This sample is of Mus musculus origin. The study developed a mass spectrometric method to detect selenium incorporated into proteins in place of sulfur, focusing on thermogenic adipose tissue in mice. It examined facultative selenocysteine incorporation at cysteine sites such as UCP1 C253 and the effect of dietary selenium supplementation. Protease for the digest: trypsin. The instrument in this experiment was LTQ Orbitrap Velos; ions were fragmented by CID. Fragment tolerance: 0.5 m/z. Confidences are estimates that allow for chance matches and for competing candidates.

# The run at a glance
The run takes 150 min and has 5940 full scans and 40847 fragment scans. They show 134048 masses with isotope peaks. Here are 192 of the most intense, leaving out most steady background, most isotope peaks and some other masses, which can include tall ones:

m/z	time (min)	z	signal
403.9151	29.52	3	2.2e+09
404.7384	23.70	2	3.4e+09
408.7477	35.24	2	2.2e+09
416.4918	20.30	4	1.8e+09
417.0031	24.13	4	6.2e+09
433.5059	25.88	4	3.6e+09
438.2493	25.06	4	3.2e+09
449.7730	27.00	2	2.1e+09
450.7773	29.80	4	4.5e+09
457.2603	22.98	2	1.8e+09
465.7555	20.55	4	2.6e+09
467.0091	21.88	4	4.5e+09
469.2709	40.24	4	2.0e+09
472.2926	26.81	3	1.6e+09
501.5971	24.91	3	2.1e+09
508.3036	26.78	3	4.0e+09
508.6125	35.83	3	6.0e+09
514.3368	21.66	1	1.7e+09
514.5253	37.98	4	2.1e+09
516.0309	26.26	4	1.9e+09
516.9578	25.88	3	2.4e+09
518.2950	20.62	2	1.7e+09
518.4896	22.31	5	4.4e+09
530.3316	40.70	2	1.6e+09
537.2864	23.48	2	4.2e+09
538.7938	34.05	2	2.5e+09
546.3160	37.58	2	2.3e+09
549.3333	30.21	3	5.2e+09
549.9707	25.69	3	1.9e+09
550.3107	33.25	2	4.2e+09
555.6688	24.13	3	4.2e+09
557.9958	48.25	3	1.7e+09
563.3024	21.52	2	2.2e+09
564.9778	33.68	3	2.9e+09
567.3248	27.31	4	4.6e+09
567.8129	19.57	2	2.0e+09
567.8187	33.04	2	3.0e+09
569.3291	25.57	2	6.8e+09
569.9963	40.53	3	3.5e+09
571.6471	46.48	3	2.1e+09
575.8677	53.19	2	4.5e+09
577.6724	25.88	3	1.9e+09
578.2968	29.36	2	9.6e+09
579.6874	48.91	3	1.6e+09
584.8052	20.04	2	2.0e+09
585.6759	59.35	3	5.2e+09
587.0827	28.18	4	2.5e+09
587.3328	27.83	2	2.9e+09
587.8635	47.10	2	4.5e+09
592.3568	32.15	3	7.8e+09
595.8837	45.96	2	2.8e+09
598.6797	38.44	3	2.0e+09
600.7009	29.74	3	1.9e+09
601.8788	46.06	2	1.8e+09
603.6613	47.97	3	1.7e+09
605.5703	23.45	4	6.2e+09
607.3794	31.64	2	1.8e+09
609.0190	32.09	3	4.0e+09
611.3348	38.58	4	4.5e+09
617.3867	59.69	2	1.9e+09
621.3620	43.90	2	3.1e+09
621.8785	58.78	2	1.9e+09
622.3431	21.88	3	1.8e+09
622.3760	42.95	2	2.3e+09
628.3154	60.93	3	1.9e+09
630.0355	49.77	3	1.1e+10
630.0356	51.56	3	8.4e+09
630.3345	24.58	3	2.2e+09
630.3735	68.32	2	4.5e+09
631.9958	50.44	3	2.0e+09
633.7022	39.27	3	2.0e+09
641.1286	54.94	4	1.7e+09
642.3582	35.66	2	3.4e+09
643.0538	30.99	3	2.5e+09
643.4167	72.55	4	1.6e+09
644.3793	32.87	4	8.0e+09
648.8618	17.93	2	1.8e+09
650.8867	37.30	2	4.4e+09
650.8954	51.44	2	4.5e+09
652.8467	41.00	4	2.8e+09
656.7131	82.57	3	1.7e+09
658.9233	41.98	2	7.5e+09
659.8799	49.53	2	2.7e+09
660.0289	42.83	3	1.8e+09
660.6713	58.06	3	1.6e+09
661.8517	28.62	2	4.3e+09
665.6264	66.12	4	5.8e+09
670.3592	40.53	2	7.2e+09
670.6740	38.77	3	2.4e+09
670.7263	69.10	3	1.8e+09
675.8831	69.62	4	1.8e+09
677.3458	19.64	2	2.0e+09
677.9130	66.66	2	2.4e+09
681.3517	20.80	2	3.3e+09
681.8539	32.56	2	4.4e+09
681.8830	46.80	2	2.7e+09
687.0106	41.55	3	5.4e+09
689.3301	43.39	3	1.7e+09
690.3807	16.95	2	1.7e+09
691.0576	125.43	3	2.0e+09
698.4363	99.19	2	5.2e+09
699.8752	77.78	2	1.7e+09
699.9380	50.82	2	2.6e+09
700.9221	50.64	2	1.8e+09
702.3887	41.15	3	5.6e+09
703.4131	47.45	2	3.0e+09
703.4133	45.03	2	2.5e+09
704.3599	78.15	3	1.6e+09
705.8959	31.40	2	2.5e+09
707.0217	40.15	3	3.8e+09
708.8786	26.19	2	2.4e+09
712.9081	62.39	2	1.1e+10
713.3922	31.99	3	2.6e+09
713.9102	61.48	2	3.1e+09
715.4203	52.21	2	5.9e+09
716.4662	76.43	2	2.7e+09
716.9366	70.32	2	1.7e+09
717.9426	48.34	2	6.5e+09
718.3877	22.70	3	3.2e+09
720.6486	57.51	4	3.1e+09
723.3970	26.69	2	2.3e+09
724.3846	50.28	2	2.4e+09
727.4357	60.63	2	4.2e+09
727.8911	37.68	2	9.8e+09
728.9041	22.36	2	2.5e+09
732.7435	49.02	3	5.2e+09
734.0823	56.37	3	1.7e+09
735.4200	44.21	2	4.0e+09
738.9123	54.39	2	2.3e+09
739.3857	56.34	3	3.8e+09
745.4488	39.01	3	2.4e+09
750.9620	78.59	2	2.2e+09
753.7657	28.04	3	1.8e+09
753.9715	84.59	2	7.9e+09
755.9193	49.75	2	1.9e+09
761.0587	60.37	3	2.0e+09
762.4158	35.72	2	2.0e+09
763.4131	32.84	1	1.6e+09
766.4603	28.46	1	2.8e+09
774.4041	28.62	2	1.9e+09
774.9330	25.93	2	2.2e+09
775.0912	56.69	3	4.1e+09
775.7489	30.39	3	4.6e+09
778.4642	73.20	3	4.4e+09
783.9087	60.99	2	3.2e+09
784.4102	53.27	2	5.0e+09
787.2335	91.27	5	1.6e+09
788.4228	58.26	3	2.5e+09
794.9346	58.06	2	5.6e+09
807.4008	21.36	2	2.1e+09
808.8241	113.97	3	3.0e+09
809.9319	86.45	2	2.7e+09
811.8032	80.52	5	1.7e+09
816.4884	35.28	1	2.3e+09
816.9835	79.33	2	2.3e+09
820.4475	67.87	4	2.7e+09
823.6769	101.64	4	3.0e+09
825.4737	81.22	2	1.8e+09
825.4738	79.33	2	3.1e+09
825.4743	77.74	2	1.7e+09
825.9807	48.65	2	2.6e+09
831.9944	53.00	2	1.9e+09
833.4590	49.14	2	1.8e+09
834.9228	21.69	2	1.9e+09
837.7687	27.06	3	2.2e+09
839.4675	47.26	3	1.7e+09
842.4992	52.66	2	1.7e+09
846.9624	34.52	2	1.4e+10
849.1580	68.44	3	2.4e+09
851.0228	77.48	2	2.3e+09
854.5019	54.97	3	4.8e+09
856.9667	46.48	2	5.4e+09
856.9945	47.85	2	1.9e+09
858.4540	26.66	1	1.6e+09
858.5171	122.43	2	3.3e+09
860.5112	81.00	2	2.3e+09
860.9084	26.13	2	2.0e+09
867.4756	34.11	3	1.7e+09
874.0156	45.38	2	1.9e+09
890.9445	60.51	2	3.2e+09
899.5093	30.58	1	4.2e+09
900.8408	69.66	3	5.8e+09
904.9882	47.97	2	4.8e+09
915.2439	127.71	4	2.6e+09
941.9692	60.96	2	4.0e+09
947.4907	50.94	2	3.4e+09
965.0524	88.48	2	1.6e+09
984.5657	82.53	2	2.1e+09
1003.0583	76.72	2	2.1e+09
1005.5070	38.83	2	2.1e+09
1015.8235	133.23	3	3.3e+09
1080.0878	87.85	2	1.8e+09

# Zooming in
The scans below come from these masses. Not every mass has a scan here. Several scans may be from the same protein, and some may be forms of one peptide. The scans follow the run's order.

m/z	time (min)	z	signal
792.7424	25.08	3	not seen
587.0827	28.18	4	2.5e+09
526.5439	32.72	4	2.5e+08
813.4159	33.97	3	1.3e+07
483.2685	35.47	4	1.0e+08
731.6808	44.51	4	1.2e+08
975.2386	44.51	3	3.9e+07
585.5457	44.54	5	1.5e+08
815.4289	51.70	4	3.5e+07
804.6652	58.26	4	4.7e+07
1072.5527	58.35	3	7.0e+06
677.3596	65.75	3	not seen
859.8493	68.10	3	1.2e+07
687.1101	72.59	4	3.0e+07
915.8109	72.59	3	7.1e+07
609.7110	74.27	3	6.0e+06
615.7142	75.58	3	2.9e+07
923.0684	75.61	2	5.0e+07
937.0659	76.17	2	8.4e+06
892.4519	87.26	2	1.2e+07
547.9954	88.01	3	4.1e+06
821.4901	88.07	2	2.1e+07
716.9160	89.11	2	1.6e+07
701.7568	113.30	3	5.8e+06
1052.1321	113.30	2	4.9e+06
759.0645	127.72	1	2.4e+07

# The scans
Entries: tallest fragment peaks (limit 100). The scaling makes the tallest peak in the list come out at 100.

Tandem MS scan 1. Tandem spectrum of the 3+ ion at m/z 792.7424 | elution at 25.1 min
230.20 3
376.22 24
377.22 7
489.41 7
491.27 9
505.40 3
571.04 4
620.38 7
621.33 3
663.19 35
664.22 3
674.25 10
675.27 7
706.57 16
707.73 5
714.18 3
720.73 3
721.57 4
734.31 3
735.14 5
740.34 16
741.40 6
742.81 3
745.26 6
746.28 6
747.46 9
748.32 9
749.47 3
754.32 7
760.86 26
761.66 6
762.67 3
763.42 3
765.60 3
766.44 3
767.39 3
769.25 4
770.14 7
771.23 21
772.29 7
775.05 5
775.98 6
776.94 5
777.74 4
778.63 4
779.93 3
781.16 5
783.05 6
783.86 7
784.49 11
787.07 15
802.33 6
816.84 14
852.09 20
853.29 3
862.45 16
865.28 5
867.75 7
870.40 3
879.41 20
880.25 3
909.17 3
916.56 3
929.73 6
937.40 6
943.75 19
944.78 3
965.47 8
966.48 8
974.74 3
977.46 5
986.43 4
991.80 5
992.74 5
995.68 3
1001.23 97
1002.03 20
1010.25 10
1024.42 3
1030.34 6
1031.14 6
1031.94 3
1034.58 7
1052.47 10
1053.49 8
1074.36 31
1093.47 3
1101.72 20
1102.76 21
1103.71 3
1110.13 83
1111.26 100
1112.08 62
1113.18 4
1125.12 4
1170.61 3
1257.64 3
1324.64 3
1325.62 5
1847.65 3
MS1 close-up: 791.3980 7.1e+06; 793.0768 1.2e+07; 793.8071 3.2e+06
Peptide: [TMT6plex]-SC[Nethylmaleimide]EAGYSPSYK[TMT6plex]EDK[TMT6plex] (confident)
Source protein: Cathepsin B (Ctsb, P10605)
Matched peaks: 1001.23 [b13(2+)] | 663.19 [y7(2+)] | 376.22 [y1] | 852.09 [y11(2+)] | 879.41 [b11(2+)] | 943.75 [b12(2+)] | 706.57 [y8(2+)] | 787.07 [prec-H2O(3+)] | 816.84 [y10(2+)] | 784.49 [b5-H2O] | 674.25 [b3] | 1052.47 [b7] | 491.27 [y2] | 965.47 [b6] | 620.38 [y3] | 377.22 [y1 isotope] | 745.26 [b4] | 802.33 [b5] | 977.46 [y4] | 621.33 [y3 isotope] | 1324.64 [y7] | 916.56 [y12(2+)]

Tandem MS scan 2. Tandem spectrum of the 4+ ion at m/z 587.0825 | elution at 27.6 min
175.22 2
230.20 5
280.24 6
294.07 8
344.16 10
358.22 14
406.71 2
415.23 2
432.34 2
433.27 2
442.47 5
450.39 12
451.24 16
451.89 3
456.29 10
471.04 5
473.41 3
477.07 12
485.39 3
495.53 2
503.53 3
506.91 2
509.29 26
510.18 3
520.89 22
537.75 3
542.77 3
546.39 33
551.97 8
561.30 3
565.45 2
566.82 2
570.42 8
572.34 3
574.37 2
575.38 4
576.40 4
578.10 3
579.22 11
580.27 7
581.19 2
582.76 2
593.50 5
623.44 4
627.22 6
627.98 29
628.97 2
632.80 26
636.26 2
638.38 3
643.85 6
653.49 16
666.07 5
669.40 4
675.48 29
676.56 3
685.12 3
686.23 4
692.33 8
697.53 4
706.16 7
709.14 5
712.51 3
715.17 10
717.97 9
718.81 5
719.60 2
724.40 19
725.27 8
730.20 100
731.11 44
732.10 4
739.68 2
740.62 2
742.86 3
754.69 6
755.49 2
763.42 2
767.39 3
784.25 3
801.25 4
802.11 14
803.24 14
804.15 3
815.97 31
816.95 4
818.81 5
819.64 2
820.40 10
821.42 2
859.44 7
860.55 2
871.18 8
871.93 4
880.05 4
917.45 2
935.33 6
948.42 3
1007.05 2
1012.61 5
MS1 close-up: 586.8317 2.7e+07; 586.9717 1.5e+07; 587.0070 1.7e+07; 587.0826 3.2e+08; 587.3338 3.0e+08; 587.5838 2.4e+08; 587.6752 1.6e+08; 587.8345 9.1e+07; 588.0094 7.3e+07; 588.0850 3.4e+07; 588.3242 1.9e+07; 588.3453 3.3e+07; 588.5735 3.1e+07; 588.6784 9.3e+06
Peptide: [TMT6plex]-K[TMT6plex]QPVEVDRDQLEQFR (confident)
Source protein: Carbonic anhydrase 5B, mitochondrial (Ca5b, Q9QZA0)
Matched peaks: 546.39 [y8(2+)] | 815.97 [y13(2+)] | 675.48 [b13(3+) or y5-NH3] | 627.98 [b7(2+)] | 509.29 [b9(3+)] | 632.80 [b12(3+)] | 520.89 [b5(2+)] | 724.40 [b14(3+)] | 653.49 [y10(2+)] | 358.22 [b2(2+)] | 803.24 [y6-NH3] | 450.39 [y3] | 579.22 [y4] | 456.29 [b4(2+)] | 820.40 [y6] | 717.97 [y11(2+)] | 692.33 [y5] | 935.33 [y7] | 804.15 [y6-NH3 isotope] | 821.42 [y6 isotope]

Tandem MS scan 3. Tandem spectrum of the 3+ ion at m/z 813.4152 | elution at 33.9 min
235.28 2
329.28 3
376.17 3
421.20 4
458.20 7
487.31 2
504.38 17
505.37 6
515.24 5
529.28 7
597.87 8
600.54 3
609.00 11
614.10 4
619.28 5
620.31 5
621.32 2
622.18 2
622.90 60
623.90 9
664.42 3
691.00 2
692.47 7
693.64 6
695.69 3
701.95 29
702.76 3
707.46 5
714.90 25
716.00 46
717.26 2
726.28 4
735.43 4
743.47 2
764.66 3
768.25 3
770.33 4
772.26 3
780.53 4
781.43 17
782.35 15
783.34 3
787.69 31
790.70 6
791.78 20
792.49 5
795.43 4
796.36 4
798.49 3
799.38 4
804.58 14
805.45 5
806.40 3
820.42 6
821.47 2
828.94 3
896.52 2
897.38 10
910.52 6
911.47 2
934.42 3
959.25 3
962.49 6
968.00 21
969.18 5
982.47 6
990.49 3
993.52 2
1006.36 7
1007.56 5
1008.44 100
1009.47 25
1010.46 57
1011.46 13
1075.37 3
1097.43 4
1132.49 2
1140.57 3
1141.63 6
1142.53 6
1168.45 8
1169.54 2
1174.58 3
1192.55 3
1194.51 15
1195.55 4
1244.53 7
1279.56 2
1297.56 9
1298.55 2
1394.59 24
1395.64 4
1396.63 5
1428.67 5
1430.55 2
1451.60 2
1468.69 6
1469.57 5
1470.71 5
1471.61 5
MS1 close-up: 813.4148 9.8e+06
Peptide: [TMT6plex]-NGNPNGGGLPHWPEYDQK[TMT6plex] (confident)
Source protein: Carboxylesterase 1D (Ces1d, Q8VCT4)
Matched peaks: 1008.44 [y6] | 622.90 [b11(2+)] | 1010.46 [b9] | 716.00 [b12(2+)] | 714.90 [y9(2+)] | 1009.47 [y6 isotope] | 968.00 [b16(2+)] | 504.38 [y2] | 1194.51 [y7] | 782.35 [y4] | 1011.46 [b9 isotope] | 897.38 [b8] | 597.87 [y7(2+)] | 1244.53 [b11] | 962.49 [y15(2+)] | 910.52 [b15(2+)] | 505.37 [y2 isotope] | 619.28 [y3] | 515.24 [b3] | 1428.67 [y9] | 1195.55 [y7 isotope] | 726.28 [b5] | 376.17 [y1] | 990.49 [y6-H2O] | 1430.55 [b12]

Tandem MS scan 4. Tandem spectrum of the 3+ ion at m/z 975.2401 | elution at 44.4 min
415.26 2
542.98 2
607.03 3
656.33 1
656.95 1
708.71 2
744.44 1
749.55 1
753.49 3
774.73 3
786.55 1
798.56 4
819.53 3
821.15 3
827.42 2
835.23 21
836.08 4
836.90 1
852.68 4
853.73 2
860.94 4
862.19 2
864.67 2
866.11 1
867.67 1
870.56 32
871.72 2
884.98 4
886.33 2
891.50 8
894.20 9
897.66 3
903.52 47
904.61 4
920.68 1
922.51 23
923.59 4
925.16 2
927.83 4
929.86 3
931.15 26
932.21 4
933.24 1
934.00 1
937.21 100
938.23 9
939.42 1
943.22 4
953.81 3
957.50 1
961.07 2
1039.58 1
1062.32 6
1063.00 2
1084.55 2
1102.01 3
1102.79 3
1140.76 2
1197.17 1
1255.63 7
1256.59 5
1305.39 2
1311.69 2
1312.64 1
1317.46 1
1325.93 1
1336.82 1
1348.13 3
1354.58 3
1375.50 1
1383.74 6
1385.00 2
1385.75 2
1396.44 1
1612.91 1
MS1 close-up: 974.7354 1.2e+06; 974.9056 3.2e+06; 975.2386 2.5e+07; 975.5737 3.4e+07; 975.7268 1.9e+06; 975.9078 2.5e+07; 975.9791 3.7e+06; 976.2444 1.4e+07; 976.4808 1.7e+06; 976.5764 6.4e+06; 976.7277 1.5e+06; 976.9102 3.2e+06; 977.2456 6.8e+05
Peptide: [TMT6plex]-HDYVLNIQVK[TMT6plex]PK[TMT6plex]PTASEVTP (fairly confident)
Source protein: Carbonic anhydrase 5B, mitochondrial (Ca5b, Q9QZA0)
Matched peaks: 937.21 [b19(3+)] | 903.52 [b18(3+)] | 870.56 [b17(3+)] | 931.15 [b19-H2O(3+)] | 835.23 [b10(2+)] | 1255.63 [y10] | 1062.32 [b12(2+)] | 1256.59 [y10 isotope] | 607.03 [b8(2+)] | 1354.58 [b18(2+)] | 542.98 [b7(2+)]

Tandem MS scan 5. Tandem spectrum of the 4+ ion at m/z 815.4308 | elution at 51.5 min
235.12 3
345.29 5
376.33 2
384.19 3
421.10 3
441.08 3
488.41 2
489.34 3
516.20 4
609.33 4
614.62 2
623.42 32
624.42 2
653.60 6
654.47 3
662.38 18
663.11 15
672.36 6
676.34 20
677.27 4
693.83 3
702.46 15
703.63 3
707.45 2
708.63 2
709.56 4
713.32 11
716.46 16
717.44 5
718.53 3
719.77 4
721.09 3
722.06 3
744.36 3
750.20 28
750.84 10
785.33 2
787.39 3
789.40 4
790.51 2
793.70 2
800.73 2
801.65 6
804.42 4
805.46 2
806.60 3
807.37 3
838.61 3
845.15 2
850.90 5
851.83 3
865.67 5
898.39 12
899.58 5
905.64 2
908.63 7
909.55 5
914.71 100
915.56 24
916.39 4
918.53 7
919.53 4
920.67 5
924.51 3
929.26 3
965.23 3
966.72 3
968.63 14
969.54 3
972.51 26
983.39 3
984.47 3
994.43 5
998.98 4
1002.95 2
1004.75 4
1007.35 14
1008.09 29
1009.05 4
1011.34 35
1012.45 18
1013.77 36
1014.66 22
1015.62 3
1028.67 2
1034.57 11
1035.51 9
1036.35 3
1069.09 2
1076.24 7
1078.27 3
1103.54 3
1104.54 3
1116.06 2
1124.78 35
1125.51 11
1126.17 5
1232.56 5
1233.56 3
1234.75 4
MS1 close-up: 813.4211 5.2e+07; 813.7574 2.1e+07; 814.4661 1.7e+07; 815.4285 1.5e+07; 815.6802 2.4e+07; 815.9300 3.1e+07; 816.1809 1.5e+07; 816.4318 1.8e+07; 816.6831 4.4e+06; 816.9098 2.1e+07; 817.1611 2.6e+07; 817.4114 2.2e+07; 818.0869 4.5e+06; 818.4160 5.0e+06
Relative to scan 3, the neutral mass is about 820.47 Da heavier. Shared peaks include that scan's b12(2+) and y1. Moved by the same mass, divided by the ion's charge: that scan's y9(2+) to 1124.78 (y14(2+) here).
Peptide: [TMT6plex]-N[Deamidated]GNPNGGGLPHWPEYDQK[TMT6plex]EGYLK[TMT6plex] (leaning); else [TMT6plex]-NGN[Deamidated]PNGGGLPHWPEYDQK[TMT6plex]EGYLK[TMT6plex] (doubtful); else [TMT6plex]-NGNPN[Deamidated]GGGLPHWPEYDQK[TMT6plex]EGYLK[TMT6plex] (doubtful)
Too few site-determining ions to place the modification firmly.
Source protein: Carboxylesterase 1D (Ces1d, Q8VCT4)
Matched peaks for the leading candidate: 914.71 [y11(2+)] | 1011.34 [b9] | 1124.78 [y14(2+)] | 623.42 [b11(2+)] | 750.20 [y14(3+)] | 972.51 [y22(3+)] | 662.38 [y7(2+)] | 1012.45 [b9 isotope] | 716.46 [b12(2+)] | 1007.35 [y12(2+)] | 968.63 [b16(2+)] | 898.39 [b8] | 345.29 [b1] | 899.58 [b8 isotope] | 516.20 [b3] | 489.34 [y2] | 838.61 [y5] | 376.33 [y1]

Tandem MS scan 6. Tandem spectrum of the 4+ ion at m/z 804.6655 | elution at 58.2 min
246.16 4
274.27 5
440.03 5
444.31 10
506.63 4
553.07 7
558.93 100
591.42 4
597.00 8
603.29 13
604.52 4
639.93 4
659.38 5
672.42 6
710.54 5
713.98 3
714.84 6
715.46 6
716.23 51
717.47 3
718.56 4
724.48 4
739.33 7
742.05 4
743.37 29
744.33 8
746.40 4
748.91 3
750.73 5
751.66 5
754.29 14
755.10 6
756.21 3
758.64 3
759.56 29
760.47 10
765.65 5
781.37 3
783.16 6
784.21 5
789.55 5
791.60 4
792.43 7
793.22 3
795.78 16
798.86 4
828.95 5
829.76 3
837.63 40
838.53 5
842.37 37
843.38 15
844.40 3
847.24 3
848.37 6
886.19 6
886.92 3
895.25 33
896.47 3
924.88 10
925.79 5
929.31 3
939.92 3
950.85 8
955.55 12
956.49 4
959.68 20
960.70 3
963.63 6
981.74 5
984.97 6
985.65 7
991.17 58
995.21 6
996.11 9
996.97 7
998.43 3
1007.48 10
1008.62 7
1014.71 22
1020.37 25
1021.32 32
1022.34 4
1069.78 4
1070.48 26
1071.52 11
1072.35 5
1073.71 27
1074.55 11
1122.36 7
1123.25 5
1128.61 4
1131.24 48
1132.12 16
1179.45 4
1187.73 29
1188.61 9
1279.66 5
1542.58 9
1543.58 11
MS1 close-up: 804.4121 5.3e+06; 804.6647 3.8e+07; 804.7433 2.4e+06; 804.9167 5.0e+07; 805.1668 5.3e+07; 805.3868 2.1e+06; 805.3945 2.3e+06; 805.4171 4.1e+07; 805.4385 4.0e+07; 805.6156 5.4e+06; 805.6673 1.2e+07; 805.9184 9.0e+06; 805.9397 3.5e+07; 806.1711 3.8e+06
Peptide: [TMT6plex]-VDC[Nethylmaleimide]AVLDC[Nethylmaleimide]EDGVAENK[TMT6plex]K[TMT6plex]NEAR (confident)
Source protein: Citramalyl-CoA lyase, mitochondrial (Clybl, Q8R4N0)
Matched peaks: 558.93 [y11(3+)] | 991.17 [b19(3+)] | 716.23 [y14(3+)] | 1131.24 [y15(2+)] | 837.63 [y11(2+)] | 842.37 [b5] | 895.25 [y12(2+)] | 743.37 [b4] | 1187.73 [y16(2+)] | 759.56 [y9(2+)] | 1073.71 [y14(2+)] | 1070.48 [b7] | 1014.71 [b20(3+)] | 959.68 [y13(2+)] | 843.38 [b5 isotope] | 955.55 [b6] | 1071.52 [b7 isotope] | 444.31 [b2] | 924.88 [y19(3+)] | 1542.58 [b10] | 744.33 [b4 isotope] | 672.42 [b3] | 956.49 [b6 isotope] | 246.16 [y2]

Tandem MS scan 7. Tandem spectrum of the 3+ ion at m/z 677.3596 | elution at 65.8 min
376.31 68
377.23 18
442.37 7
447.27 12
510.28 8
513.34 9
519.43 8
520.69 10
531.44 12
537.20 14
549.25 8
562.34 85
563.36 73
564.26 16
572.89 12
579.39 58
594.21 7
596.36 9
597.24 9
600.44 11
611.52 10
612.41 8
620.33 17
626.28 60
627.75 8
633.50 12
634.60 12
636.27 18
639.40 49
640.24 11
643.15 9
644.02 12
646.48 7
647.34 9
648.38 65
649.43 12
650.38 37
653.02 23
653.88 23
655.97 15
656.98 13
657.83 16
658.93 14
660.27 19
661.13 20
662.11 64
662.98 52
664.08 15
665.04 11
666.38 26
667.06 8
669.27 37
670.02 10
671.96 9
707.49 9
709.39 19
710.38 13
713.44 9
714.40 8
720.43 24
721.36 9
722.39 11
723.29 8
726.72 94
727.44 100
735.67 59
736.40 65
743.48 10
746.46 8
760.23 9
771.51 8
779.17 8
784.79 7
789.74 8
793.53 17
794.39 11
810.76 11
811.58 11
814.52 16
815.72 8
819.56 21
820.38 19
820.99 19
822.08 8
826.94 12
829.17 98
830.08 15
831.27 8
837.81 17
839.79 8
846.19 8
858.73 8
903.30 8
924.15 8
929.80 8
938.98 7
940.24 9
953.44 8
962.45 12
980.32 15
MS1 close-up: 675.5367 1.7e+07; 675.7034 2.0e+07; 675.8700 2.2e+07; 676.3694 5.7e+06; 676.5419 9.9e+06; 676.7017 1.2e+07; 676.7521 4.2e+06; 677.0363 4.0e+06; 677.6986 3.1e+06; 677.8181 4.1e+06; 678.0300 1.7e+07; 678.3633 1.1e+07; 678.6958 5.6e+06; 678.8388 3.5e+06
Peptide: unidentified

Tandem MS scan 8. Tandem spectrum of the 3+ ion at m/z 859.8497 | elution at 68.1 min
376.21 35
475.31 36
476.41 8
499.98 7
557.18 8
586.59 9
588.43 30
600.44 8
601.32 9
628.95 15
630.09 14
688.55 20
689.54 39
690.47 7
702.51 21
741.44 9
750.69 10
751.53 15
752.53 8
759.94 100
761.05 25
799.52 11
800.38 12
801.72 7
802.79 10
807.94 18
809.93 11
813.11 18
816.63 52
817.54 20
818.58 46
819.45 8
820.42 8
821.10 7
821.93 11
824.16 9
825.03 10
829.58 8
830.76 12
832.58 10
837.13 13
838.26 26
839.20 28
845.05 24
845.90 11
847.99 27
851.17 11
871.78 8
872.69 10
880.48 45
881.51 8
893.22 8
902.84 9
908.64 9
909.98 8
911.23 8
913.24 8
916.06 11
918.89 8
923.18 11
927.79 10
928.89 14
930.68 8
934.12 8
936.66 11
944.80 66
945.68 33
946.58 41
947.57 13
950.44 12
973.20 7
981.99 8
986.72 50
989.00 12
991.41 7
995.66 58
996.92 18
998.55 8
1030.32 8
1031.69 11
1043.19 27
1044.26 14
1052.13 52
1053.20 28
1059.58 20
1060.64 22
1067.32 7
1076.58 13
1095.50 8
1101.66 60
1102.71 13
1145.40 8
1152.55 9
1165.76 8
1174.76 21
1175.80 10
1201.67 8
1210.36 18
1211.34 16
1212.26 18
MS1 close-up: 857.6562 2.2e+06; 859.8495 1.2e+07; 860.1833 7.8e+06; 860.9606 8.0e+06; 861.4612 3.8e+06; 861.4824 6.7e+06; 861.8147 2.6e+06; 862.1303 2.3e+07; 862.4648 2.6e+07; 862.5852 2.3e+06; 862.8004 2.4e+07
Peptide: [TMT6plex]-K[TMT6plex]VLAQNSGFDLQETLVK[TMT6plex] (confident)
Source protein: T-complex protein 1 subunit zeta (Cct6a, P80317)
Matched peaks: 759.94 [b10(2+)] | 944.80 [b13(2+)] | 1101.66 [b16(2+)] | 995.66 [b14(2+)] | 816.63 [b11(2+)] | 1052.13 [b15(2+)] | 986.72 [b14-H2O(2+)] | 818.58 [y5] | 880.48 [b12(2+)] | 946.58 [y6] | 689.54 [y4] | 475.31 [y2] | 376.21 [y1] | 588.43 [y3] | 702.51 [b9(2+)] | 1174.76 [y8] | 1059.58 [y7] | 628.95 [b8(2+)] | 947.57 [y6 isotope] | 799.52 [b3] | 1175.80 [y8 isotope] | 476.41 [y2 isotope] | 998.55 [b5] | 600.44 [b7(2+)] | 819.45 [y5 isotope] | 690.47 [y4 isotope] | 499.98 [b5(2+)]

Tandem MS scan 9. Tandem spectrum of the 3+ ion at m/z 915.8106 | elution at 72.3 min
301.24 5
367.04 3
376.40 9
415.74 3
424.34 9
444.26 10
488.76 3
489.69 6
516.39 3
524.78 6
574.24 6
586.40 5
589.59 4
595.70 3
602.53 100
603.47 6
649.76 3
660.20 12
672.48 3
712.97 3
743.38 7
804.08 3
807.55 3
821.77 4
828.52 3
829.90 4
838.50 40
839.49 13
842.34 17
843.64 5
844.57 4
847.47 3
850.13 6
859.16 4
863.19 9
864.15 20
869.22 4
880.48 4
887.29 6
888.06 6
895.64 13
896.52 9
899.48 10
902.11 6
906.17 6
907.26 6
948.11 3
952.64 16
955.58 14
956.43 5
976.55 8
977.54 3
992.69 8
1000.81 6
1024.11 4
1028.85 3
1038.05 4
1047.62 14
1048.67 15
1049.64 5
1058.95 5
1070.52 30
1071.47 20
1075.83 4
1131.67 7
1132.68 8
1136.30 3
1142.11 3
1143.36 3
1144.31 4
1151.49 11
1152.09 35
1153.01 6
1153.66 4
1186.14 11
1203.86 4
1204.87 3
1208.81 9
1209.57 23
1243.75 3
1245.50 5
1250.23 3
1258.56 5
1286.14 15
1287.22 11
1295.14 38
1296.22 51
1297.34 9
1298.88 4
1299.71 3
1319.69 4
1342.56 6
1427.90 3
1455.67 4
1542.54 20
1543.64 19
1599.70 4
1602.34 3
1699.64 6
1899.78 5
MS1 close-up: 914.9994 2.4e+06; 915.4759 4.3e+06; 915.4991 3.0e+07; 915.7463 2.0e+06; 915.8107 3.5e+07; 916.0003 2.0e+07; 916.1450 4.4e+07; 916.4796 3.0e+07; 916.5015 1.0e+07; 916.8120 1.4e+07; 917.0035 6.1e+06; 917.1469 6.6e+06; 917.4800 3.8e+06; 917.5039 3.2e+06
Relative to scan 6, the neutral mass is about 470.22 Da lighter. Shared peaks include scan 6's b2, b4, b5, b6, b7 and b10. Shifted by that mass, divided by the ion's charge: scan 6's y11(2+) to 602.53 (y7(2+) here), y12(2+) to 660.20 (y8(2+) here), y14(2+) to 838.50 (y10(2+) here), y16(2+) to 952.64 (y12(2+) here).
Peptide: [TMT6plex]-VDC[Nethylmaleimide]AVLDC[Nethylmaleimide]EDGVAENK[TMT6plex]K[TMT6plex] (confident)
Source protein: Citramalyl-CoA lyase, mitochondrial (Clybl, Q8R4N0)
Matched peaks: 602.53 [y7(2+)] | 838.50 [y10(2+)] | 1070.52 [b7] | 1209.57 [y16(2+)] | 1071.47 [b7 isotope] | 1542.54 [b10] | 1543.64 [b10 isotope] | 842.34 [b5] | 952.64 [y12(2+)] | 955.58 [b6] | 1047.62 [y5] | 660.20 [y8(2+)] | 1151.49 [y15(2+)] | 444.26 [b2] | 424.34 [y3(2+)] | 376.40 [y1] | 976.55 [y4] | 743.38 [b4] | 956.43 [b6 isotope] | 301.24 [a1] | 1599.70 [b11] | 1203.86 [y7] | 977.54 [y4 isotope] | 488.76 [y4(2+)] | 649.76 [b8(2+)] | 847.47 [y3] | 1204.87 [y7 isotope]

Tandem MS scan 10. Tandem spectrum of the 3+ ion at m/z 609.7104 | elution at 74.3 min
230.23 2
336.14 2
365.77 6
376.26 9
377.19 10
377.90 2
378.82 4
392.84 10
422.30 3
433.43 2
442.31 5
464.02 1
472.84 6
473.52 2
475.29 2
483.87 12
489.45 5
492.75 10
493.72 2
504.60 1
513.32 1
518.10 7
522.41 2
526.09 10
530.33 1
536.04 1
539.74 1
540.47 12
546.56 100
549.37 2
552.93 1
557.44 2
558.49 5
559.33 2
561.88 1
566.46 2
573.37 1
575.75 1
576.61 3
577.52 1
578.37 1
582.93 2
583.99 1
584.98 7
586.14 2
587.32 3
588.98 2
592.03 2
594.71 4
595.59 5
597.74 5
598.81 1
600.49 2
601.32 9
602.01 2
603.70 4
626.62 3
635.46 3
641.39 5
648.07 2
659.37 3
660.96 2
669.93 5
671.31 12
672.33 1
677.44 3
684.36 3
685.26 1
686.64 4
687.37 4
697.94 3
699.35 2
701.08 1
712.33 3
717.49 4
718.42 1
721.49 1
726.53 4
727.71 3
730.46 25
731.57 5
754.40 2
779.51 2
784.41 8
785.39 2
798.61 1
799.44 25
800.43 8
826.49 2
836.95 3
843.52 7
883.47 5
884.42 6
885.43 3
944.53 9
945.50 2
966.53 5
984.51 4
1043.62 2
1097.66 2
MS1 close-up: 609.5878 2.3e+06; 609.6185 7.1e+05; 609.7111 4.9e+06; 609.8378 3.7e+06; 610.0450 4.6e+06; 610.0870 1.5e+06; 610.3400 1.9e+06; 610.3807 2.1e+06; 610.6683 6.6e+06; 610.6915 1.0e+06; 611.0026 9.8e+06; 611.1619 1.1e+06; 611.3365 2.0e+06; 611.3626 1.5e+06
Peptide: not identified

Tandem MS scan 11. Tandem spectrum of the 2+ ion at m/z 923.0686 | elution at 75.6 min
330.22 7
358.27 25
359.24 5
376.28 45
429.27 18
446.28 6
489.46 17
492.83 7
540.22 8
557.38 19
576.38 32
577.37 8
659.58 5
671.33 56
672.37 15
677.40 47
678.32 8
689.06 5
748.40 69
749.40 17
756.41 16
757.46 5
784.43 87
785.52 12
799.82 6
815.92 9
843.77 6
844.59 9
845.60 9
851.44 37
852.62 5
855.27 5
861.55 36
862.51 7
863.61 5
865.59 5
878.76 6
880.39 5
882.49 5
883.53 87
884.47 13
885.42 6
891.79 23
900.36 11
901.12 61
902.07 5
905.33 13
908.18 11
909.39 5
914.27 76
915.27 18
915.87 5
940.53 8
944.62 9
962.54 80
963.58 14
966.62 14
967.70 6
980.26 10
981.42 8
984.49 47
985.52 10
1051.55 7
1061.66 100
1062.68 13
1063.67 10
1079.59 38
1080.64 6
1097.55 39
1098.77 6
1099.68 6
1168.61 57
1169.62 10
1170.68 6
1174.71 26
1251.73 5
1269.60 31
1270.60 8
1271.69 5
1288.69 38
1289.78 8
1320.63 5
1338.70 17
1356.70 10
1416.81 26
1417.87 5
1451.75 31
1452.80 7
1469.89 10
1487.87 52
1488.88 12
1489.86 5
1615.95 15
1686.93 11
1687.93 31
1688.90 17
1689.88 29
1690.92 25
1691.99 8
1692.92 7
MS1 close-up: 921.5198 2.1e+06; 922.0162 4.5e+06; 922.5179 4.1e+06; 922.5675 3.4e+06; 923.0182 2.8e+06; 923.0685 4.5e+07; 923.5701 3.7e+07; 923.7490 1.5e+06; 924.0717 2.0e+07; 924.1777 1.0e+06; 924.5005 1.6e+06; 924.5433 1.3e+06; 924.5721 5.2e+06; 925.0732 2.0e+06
Peptide: [TMT6plex]-QAQNIVTLATSIK[TMT6plex] (confident)
Source protein: Citramalyl-CoA lyase, mitochondrial (Clybl, Q8R4N0)
Matched peaks: 1061.66 [y8] | 784.43 [b5] | 883.53 [b6] | 962.54 [y7] | 914.27 [prec-H2O(2+)] | 748.40 [y5] | 1168.61 [b9] | 671.33 [b4] | 1487.87 [y12] | 984.49 [b7] | 677.40 [y4] | 376.28 [y1] | 1097.55 [b8] | 1288.69 [y10] | 1079.59 [b8-H2O] | 861.55 [y6] | 576.38 [y3] | 1269.60 [b10] | 1174.71 [y9] | 1416.81 [y11] | 358.27 [b1 or y1-H2O] | 557.38 [b3] | 429.27 [b2] | 489.46 [y2] | 1338.70 [b11-H2O] | 749.40 [y5 isotope] | 756.41 [a5] | 672.37 [b4 isotope] | 963.58 [y7 isotope] | 884.47 [b6 isotope] | 1062.68 [y8 isotope] | 785.52 [b5 isotope] | 1488.88 [y12 isotope] | 1469.89 [b12 or y12-H2O] | 1356.70 [b11] | 985.52 [b7 isotope] | 1169.62 [b9 isotope] | 944.62 [y7-H2O] | 844.59 [y6-NH3] | 577.37 [y3 isotope] | 1289.78 [y10 isotope] | 678.32 [y4 isotope] | 1270.60 [b10 isotope] | 540.22 [b3-NH3] | 330.22 [a1] | 862.51 [y6 isotope] | 865.59 [b6-H2O] | 1417.87 [y11 isotope] | 1251.73 [b10-H2O]

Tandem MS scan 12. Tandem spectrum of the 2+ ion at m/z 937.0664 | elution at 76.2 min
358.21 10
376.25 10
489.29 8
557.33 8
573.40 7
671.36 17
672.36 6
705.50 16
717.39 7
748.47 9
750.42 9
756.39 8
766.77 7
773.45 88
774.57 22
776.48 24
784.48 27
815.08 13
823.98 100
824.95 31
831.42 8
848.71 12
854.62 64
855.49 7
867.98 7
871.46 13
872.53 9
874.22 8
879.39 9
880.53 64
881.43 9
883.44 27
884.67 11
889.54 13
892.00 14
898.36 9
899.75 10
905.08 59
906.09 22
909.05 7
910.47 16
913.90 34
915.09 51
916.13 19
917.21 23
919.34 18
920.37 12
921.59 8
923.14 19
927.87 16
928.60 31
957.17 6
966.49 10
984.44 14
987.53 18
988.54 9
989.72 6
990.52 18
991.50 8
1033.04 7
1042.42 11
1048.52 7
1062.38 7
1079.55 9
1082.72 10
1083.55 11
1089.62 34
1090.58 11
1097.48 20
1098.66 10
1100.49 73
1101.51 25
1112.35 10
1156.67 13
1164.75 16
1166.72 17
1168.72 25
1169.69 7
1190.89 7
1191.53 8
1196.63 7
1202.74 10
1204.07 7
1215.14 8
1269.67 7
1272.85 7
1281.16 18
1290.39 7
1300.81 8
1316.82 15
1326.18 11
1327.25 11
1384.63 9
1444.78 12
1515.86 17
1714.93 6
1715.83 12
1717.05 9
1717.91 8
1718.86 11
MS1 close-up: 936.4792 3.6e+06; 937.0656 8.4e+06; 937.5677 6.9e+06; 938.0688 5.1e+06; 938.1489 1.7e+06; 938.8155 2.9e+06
Compared with scan 11, this peptide measures about 28.00 Da heavier. Shared peaks include scan 11's b4, b5, b6, b7, b9, b10, y1 and y2. Moved by the same mass: scan 11's b11 to 1384.63, y4 to 705.50, y5 to 776.48, y6 to 889.54, y7 to 990.52.
Peptide: [TMT6plex]-QAQNIVTLATS[Formyl]IK[TMT6plex] (leaning); else [TMT6plex]-QAQNIVTLAT[Formyl]SIK[TMT6plex] (doubtful)
Too few site-determining ions to place the modification firmly.
Source protein: Citramalyl-CoA lyase, mitochondrial (Clybl, Q8R4N0)
Matched peaks for the leading candidate: 1089.62 [y8] | 784.48 [b5] | 883.44 [b6] | 1168.72 [b9] | 776.48 [y5] | 990.52 [y7] | 671.36 [b4] | 1515.86 [y12] | 705.50 [y4] | 1316.82 [y10] | 984.44 [b7] | 889.54 [y6] | 1444.78 [y11] | 1090.58 [y8 isotope] | 966.49 [b7-H2O] | 1202.74 [y9] | 376.25 [y1] | 358.21 [b1] | 1079.55 [b8-H2O] | 1384.63 [b11] | 756.39 [a5] | 489.29 [y2] | 557.33 [b3] | 991.50 [y7 isotope] | 1169.69 [b9 isotope] | 1269.67 [b10] | 672.36 [b4 isotope]

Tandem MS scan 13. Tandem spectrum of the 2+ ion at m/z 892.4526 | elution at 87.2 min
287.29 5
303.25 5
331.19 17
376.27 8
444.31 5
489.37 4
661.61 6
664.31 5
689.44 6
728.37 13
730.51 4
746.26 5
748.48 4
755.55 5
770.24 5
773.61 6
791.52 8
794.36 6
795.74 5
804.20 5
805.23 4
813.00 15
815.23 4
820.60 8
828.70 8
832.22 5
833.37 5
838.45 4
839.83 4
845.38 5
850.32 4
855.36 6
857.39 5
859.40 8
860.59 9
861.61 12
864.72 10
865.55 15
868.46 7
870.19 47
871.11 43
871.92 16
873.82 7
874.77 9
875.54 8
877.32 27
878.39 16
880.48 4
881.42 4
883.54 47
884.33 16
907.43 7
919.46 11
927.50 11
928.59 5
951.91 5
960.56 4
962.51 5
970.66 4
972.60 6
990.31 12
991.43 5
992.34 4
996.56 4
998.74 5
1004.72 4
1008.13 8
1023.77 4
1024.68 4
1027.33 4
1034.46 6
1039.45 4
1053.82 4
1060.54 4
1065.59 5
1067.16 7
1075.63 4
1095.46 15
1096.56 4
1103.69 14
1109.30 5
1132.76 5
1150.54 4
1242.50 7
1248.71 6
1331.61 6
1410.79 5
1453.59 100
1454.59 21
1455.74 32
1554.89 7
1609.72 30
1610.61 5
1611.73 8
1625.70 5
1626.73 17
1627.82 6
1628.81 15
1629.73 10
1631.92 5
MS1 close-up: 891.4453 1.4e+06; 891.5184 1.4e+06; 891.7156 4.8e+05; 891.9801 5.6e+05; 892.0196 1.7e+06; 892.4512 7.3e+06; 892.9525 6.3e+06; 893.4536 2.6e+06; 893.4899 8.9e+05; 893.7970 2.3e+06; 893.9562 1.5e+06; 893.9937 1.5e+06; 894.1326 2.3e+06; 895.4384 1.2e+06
Peptide: [TMT6plex]-TPNFSTLLC[Nethylmaleimide]YDR (confident)
Source protein: THO complex subunit 2 (Thoc2, B1AZI6)
Matched peaks: 1453.59 [y11] | 883.54 [prec-H2O(2+)] | 1609.72 [b11] | 877.32 [b6] | 1454.59 [y11 isotope] | 331.19 [b1] | 878.39 [b6 isotope] | 1095.46 [y8] | 1103.69 [b8] | 859.40 [b6-H2O] | 1242.50 [y9] | 907.43 [y6] | 1331.61 [b9] | 689.44 [b4] | 794.36 [y5] | 1610.61 [b11 isotope] | 303.25 [a1] | 962.51 [a7] | 1075.63 [a8] | 1096.56 [y8 isotope]

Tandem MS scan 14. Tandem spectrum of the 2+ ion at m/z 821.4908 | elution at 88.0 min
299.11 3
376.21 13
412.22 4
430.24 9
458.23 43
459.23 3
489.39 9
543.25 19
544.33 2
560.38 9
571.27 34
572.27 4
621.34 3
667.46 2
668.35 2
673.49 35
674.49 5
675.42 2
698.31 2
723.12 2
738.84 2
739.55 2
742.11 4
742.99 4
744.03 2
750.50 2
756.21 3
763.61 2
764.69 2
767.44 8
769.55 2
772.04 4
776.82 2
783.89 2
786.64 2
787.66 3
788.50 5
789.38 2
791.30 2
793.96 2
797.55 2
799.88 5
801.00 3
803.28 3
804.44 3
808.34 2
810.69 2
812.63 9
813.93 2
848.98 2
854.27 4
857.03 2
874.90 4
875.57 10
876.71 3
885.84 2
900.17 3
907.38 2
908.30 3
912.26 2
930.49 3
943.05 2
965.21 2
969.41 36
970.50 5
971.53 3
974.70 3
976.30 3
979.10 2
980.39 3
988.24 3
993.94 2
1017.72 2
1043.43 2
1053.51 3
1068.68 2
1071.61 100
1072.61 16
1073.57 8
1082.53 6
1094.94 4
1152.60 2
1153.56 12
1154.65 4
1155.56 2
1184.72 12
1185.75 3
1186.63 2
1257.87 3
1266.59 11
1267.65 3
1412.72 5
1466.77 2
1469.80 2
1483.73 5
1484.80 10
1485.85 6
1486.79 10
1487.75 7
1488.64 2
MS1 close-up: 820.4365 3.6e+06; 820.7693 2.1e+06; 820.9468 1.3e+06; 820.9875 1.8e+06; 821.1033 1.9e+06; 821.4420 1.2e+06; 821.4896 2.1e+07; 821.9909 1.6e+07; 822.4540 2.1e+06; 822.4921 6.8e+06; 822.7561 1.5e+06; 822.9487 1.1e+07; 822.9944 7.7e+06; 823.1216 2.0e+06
Peptide: [TMT6plex]-C[Nethylmaleimide]IPVSDLALK[TMT6plex] (confident)
Source protein: Solute carrier family 49 member 4 (Slc49a4, Q8BFQ6)
Matched peaks: 1071.61 [y8] | 458.23 [b1] | 969.41 [b6] | 673.49 [y4] | 571.27 [b2] | 543.25 [a2] | 1072.61 [y8 isotope] | 376.21 [y1] | 1184.72 [y9] | 1153.56 [b8] | 1266.59 [b9] | 875.57 [y6] | 430.24 [a1] | 560.38 [y3] | 812.63 [prec-H2O(2+)] | 489.39 [y2] | 767.44 [b4] | 1082.53 [b7] | 674.49 [y4 isotope] | 788.50 [y5] | 970.50 [b6 isotope] | 572.27 [b2 isotope] | 1154.65 [b8 isotope] | 1185.75 [y9 isotope] | 459.23 [b1 isotope] | 974.70 [y7] | 876.71 [y6 isotope] | 1267.65 [b9 isotope] | 789.38 [y5 isotope] | 668.35 [b3]

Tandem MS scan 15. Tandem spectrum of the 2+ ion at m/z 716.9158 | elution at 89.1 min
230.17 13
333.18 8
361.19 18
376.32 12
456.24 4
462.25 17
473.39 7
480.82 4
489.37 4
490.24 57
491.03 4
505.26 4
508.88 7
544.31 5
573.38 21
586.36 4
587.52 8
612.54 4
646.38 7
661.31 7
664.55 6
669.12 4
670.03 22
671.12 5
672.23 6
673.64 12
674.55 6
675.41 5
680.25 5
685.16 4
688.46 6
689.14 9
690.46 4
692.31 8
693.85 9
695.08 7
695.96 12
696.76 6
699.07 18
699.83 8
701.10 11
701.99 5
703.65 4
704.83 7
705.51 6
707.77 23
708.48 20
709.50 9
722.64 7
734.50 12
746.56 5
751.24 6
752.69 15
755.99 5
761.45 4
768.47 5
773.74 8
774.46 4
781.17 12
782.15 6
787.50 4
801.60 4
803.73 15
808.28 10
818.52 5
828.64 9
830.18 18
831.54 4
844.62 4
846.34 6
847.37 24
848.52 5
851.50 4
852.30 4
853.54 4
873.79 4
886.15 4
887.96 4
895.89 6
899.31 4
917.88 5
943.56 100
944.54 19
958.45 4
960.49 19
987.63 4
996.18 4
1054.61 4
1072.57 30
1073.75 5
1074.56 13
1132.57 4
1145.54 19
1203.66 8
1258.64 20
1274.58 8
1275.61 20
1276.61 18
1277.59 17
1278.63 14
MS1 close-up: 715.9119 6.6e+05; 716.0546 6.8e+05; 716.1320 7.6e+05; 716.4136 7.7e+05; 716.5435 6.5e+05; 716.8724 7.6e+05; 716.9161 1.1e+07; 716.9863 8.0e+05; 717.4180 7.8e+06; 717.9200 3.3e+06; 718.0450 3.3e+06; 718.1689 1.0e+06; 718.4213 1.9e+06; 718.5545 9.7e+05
Peptide: [TMT6plex]-MEPFLLNAIR (confident)
Source protein: TRPM8 channel-associated factor 2 (Tcaf2, Q921K8)
Matched peaks: 943.56 [y8] | 490.24 [b2] | 1072.57 [y9] | 847.37 [b5] | 707.77 [prec-H2O(2+)] | 1258.64 [b9] | 944.54 [y8 isotope] | 960.49 [b6] | 1145.54 [b8] | 361.19 [b1] | 462.25 [a2] | 1074.56 [b7] | 333.18 [a1] | 473.39 [y4] | 848.52 [b5 isotope] | 1073.75 [y9 isotope] | 586.36 [y5] | 1054.61 [y9-H2O] | 456.24 [y4-NH3]

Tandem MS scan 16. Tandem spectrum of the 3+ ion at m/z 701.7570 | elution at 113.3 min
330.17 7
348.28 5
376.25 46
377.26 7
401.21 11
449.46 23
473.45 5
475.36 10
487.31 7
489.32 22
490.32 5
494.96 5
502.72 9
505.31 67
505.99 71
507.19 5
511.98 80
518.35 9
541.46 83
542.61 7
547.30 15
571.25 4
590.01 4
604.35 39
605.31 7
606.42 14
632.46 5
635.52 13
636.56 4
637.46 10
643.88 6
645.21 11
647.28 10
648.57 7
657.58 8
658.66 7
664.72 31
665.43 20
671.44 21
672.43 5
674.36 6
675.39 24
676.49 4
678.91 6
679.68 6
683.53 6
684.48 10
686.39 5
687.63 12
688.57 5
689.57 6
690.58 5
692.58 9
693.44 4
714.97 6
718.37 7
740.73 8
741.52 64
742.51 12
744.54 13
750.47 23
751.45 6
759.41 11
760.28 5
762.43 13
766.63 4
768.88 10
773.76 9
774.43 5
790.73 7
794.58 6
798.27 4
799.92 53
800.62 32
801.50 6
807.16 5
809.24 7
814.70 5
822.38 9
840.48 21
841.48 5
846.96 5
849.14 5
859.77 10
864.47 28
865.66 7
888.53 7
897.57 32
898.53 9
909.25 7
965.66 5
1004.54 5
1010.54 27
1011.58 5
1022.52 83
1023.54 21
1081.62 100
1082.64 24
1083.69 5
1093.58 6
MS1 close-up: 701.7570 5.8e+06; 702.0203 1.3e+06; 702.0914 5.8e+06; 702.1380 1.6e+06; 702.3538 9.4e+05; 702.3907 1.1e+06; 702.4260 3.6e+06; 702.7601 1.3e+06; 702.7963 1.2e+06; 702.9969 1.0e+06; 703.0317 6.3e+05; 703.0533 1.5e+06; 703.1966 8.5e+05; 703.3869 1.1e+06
Peptide: [TMT6plex]-LIDLGVGLAPYSAVEK[TMT6plex] (confident)
Source protein: Lysine-specific demethylase 5B (Kdm5b, Q80Y84)
Matched peaks: 1081.62 [b9] | 1022.52 [y7] | 541.46 [b9(2+)] | 511.98 [y7(2+)] | 505.99 [b8(2+)] | 505.31 [y2] | 741.52 [b5 or b13-H2O(2+)] | 799.92 [b14(2+)] | 376.25 [y1] | 604.35 [y3] | 897.57 [b7] | 864.47 [b15(2+)] | 1010.54 [b8] | 1082.64 [b9 isotope] | 675.39 [y4] | 750.47 [b13(2+)] | 1023.54 [y7 isotope] | 840.48 [b6] | 671.44 [b11(2+)] | 547.30 [y8(2+)] | 762.43 [y5] | 684.48 [b4] | 898.53 [b7 isotope] | 487.31 [y2-H2O] | 377.26 [y1 isotope] | 605.31 [y3 isotope] | 1093.58 [y8] | 1004.54 [y7-H2O] | 1011.58 [b8 isotope] | 632.46 [y10(2+)] | 841.48 [b6 isotope] | 676.49 [y4 isotope] | 571.25 [b3]

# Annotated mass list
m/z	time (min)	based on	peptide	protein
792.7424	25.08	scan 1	[TMT6plex]-SC[Nethylmaleimide]EAGYSPSYK[TMT6plex]EDK[TMT6plex]	Ctsb
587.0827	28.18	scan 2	[TMT6plex]-K[TMT6plex]QPVEVDRDQLEQFR	Ca5b
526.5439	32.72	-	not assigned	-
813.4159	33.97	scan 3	[TMT6plex]-NGNPNGGGLPHWPEYDQK[TMT6plex]	Ces1d
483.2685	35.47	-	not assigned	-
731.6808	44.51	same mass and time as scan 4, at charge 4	[TMT6plex]-HDYVLNIQVK[TMT6plex]PK[TMT6plex]PTASEVTP	Ca5b
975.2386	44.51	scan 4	[TMT6plex]-HDYVLNIQVK[TMT6plex]PK[TMT6plex]PTASEVTP	Ca5b
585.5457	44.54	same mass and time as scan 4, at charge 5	[TMT6plex]-HDYVLNIQVK[TMT6plex]PK[TMT6plex]PTASEVTP	Ca5b
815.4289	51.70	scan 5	[TMT6plex]-N[Deamidated]GNPNGGGLPHWPEYDQK[TMT6plex]EGYLK[TMT6plex] (site uncertain)	Ces1d
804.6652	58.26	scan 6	[TMT6plex]-VDC[Nethylmaleimide]AVLDC[Nethylmaleimide]EDGVAENK[TMT6plex]K[TMT6plex]NEAR	Clybl
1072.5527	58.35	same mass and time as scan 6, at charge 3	[TMT6plex]-VDC[Nethylmaleimide]AVLDC[Nethylmaleimide]EDGVAENK[TMT6plex]K[TMT6plex]NEAR	Clybl
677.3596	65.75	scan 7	not assigned	-
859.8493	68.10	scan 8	[TMT6plex]-K[TMT6plex]VLAQNSGFDLQETLVK[TMT6plex]	Cct6a
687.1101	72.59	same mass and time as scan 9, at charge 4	[TMT6plex]-VDC[Nethylmaleimide]AVLDC[Nethylmaleimide]EDGVAENK[TMT6plex]K[TMT6plex]	Clybl
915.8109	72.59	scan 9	[TMT6plex]-VDC[Nethylmaleimide]AVLDC[Nethylmaleimide]EDGVAENK[TMT6plex]K[TMT6plex]	Clybl
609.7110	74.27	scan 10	not assigned	-
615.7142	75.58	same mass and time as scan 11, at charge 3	[TMT6plex]-QAQNIVTLATSIK[TMT6plex]	Clybl
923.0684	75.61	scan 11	[TMT6plex]-QAQNIVTLATSIK[TMT6plex]	Clybl
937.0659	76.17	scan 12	[TMT6plex]-QAQNIVTLATS[Formyl]IK[TMT6plex] (site uncertain)	Clybl
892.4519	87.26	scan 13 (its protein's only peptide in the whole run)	[TMT6plex]-TPNFSTLLC[Nethylmaleimide]YDR	Thoc2 (rests on one peptide)
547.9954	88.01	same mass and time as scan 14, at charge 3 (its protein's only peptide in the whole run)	[TMT6plex]-C[Nethylmaleimide]IPVSDLALK[TMT6plex]	Slc49a4 (rests on one peptide)
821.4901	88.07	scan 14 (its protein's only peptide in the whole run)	[TMT6plex]-C[Nethylmaleimide]IPVSDLALK[TMT6plex]	Slc49a4 (rests on one peptide)
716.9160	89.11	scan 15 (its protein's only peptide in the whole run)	[TMT6plex]-MEPFLLNAIR	Tcaf2 (rests on one peptide)
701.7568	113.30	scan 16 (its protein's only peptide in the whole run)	[TMT6plex]-LIDLGVGLAPYSAVEK[TMT6plex]	Kdm5b (rests on one peptide)
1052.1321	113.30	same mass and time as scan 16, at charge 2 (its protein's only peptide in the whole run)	[TMT6plex]-LIDLGVGLAPYSAVEK[TMT6plex]	Kdm5b (rests on one peptide)
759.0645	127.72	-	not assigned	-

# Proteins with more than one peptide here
- Scans 2 and 4: 2 peptides of Carbonic anhydrase 5B, mitochondrial (Ca5b, Q9QZA0). These scans cover residues 249-263 and 298-317 of its 317 residues.
- Scans 3 and 5: 2 peptides of Carboxylesterase 1D (Ces1d, Q8VCT4). These scans cover residues 504-526 of its 565 residues.
- Scans 6, 9, 11 and 12: 3 peptides of Citramalyl-CoA lyase, mitochondrial (Clybl, Q8R4N0). These scans cover residues 65-85 and 324-336 of its 338 residues.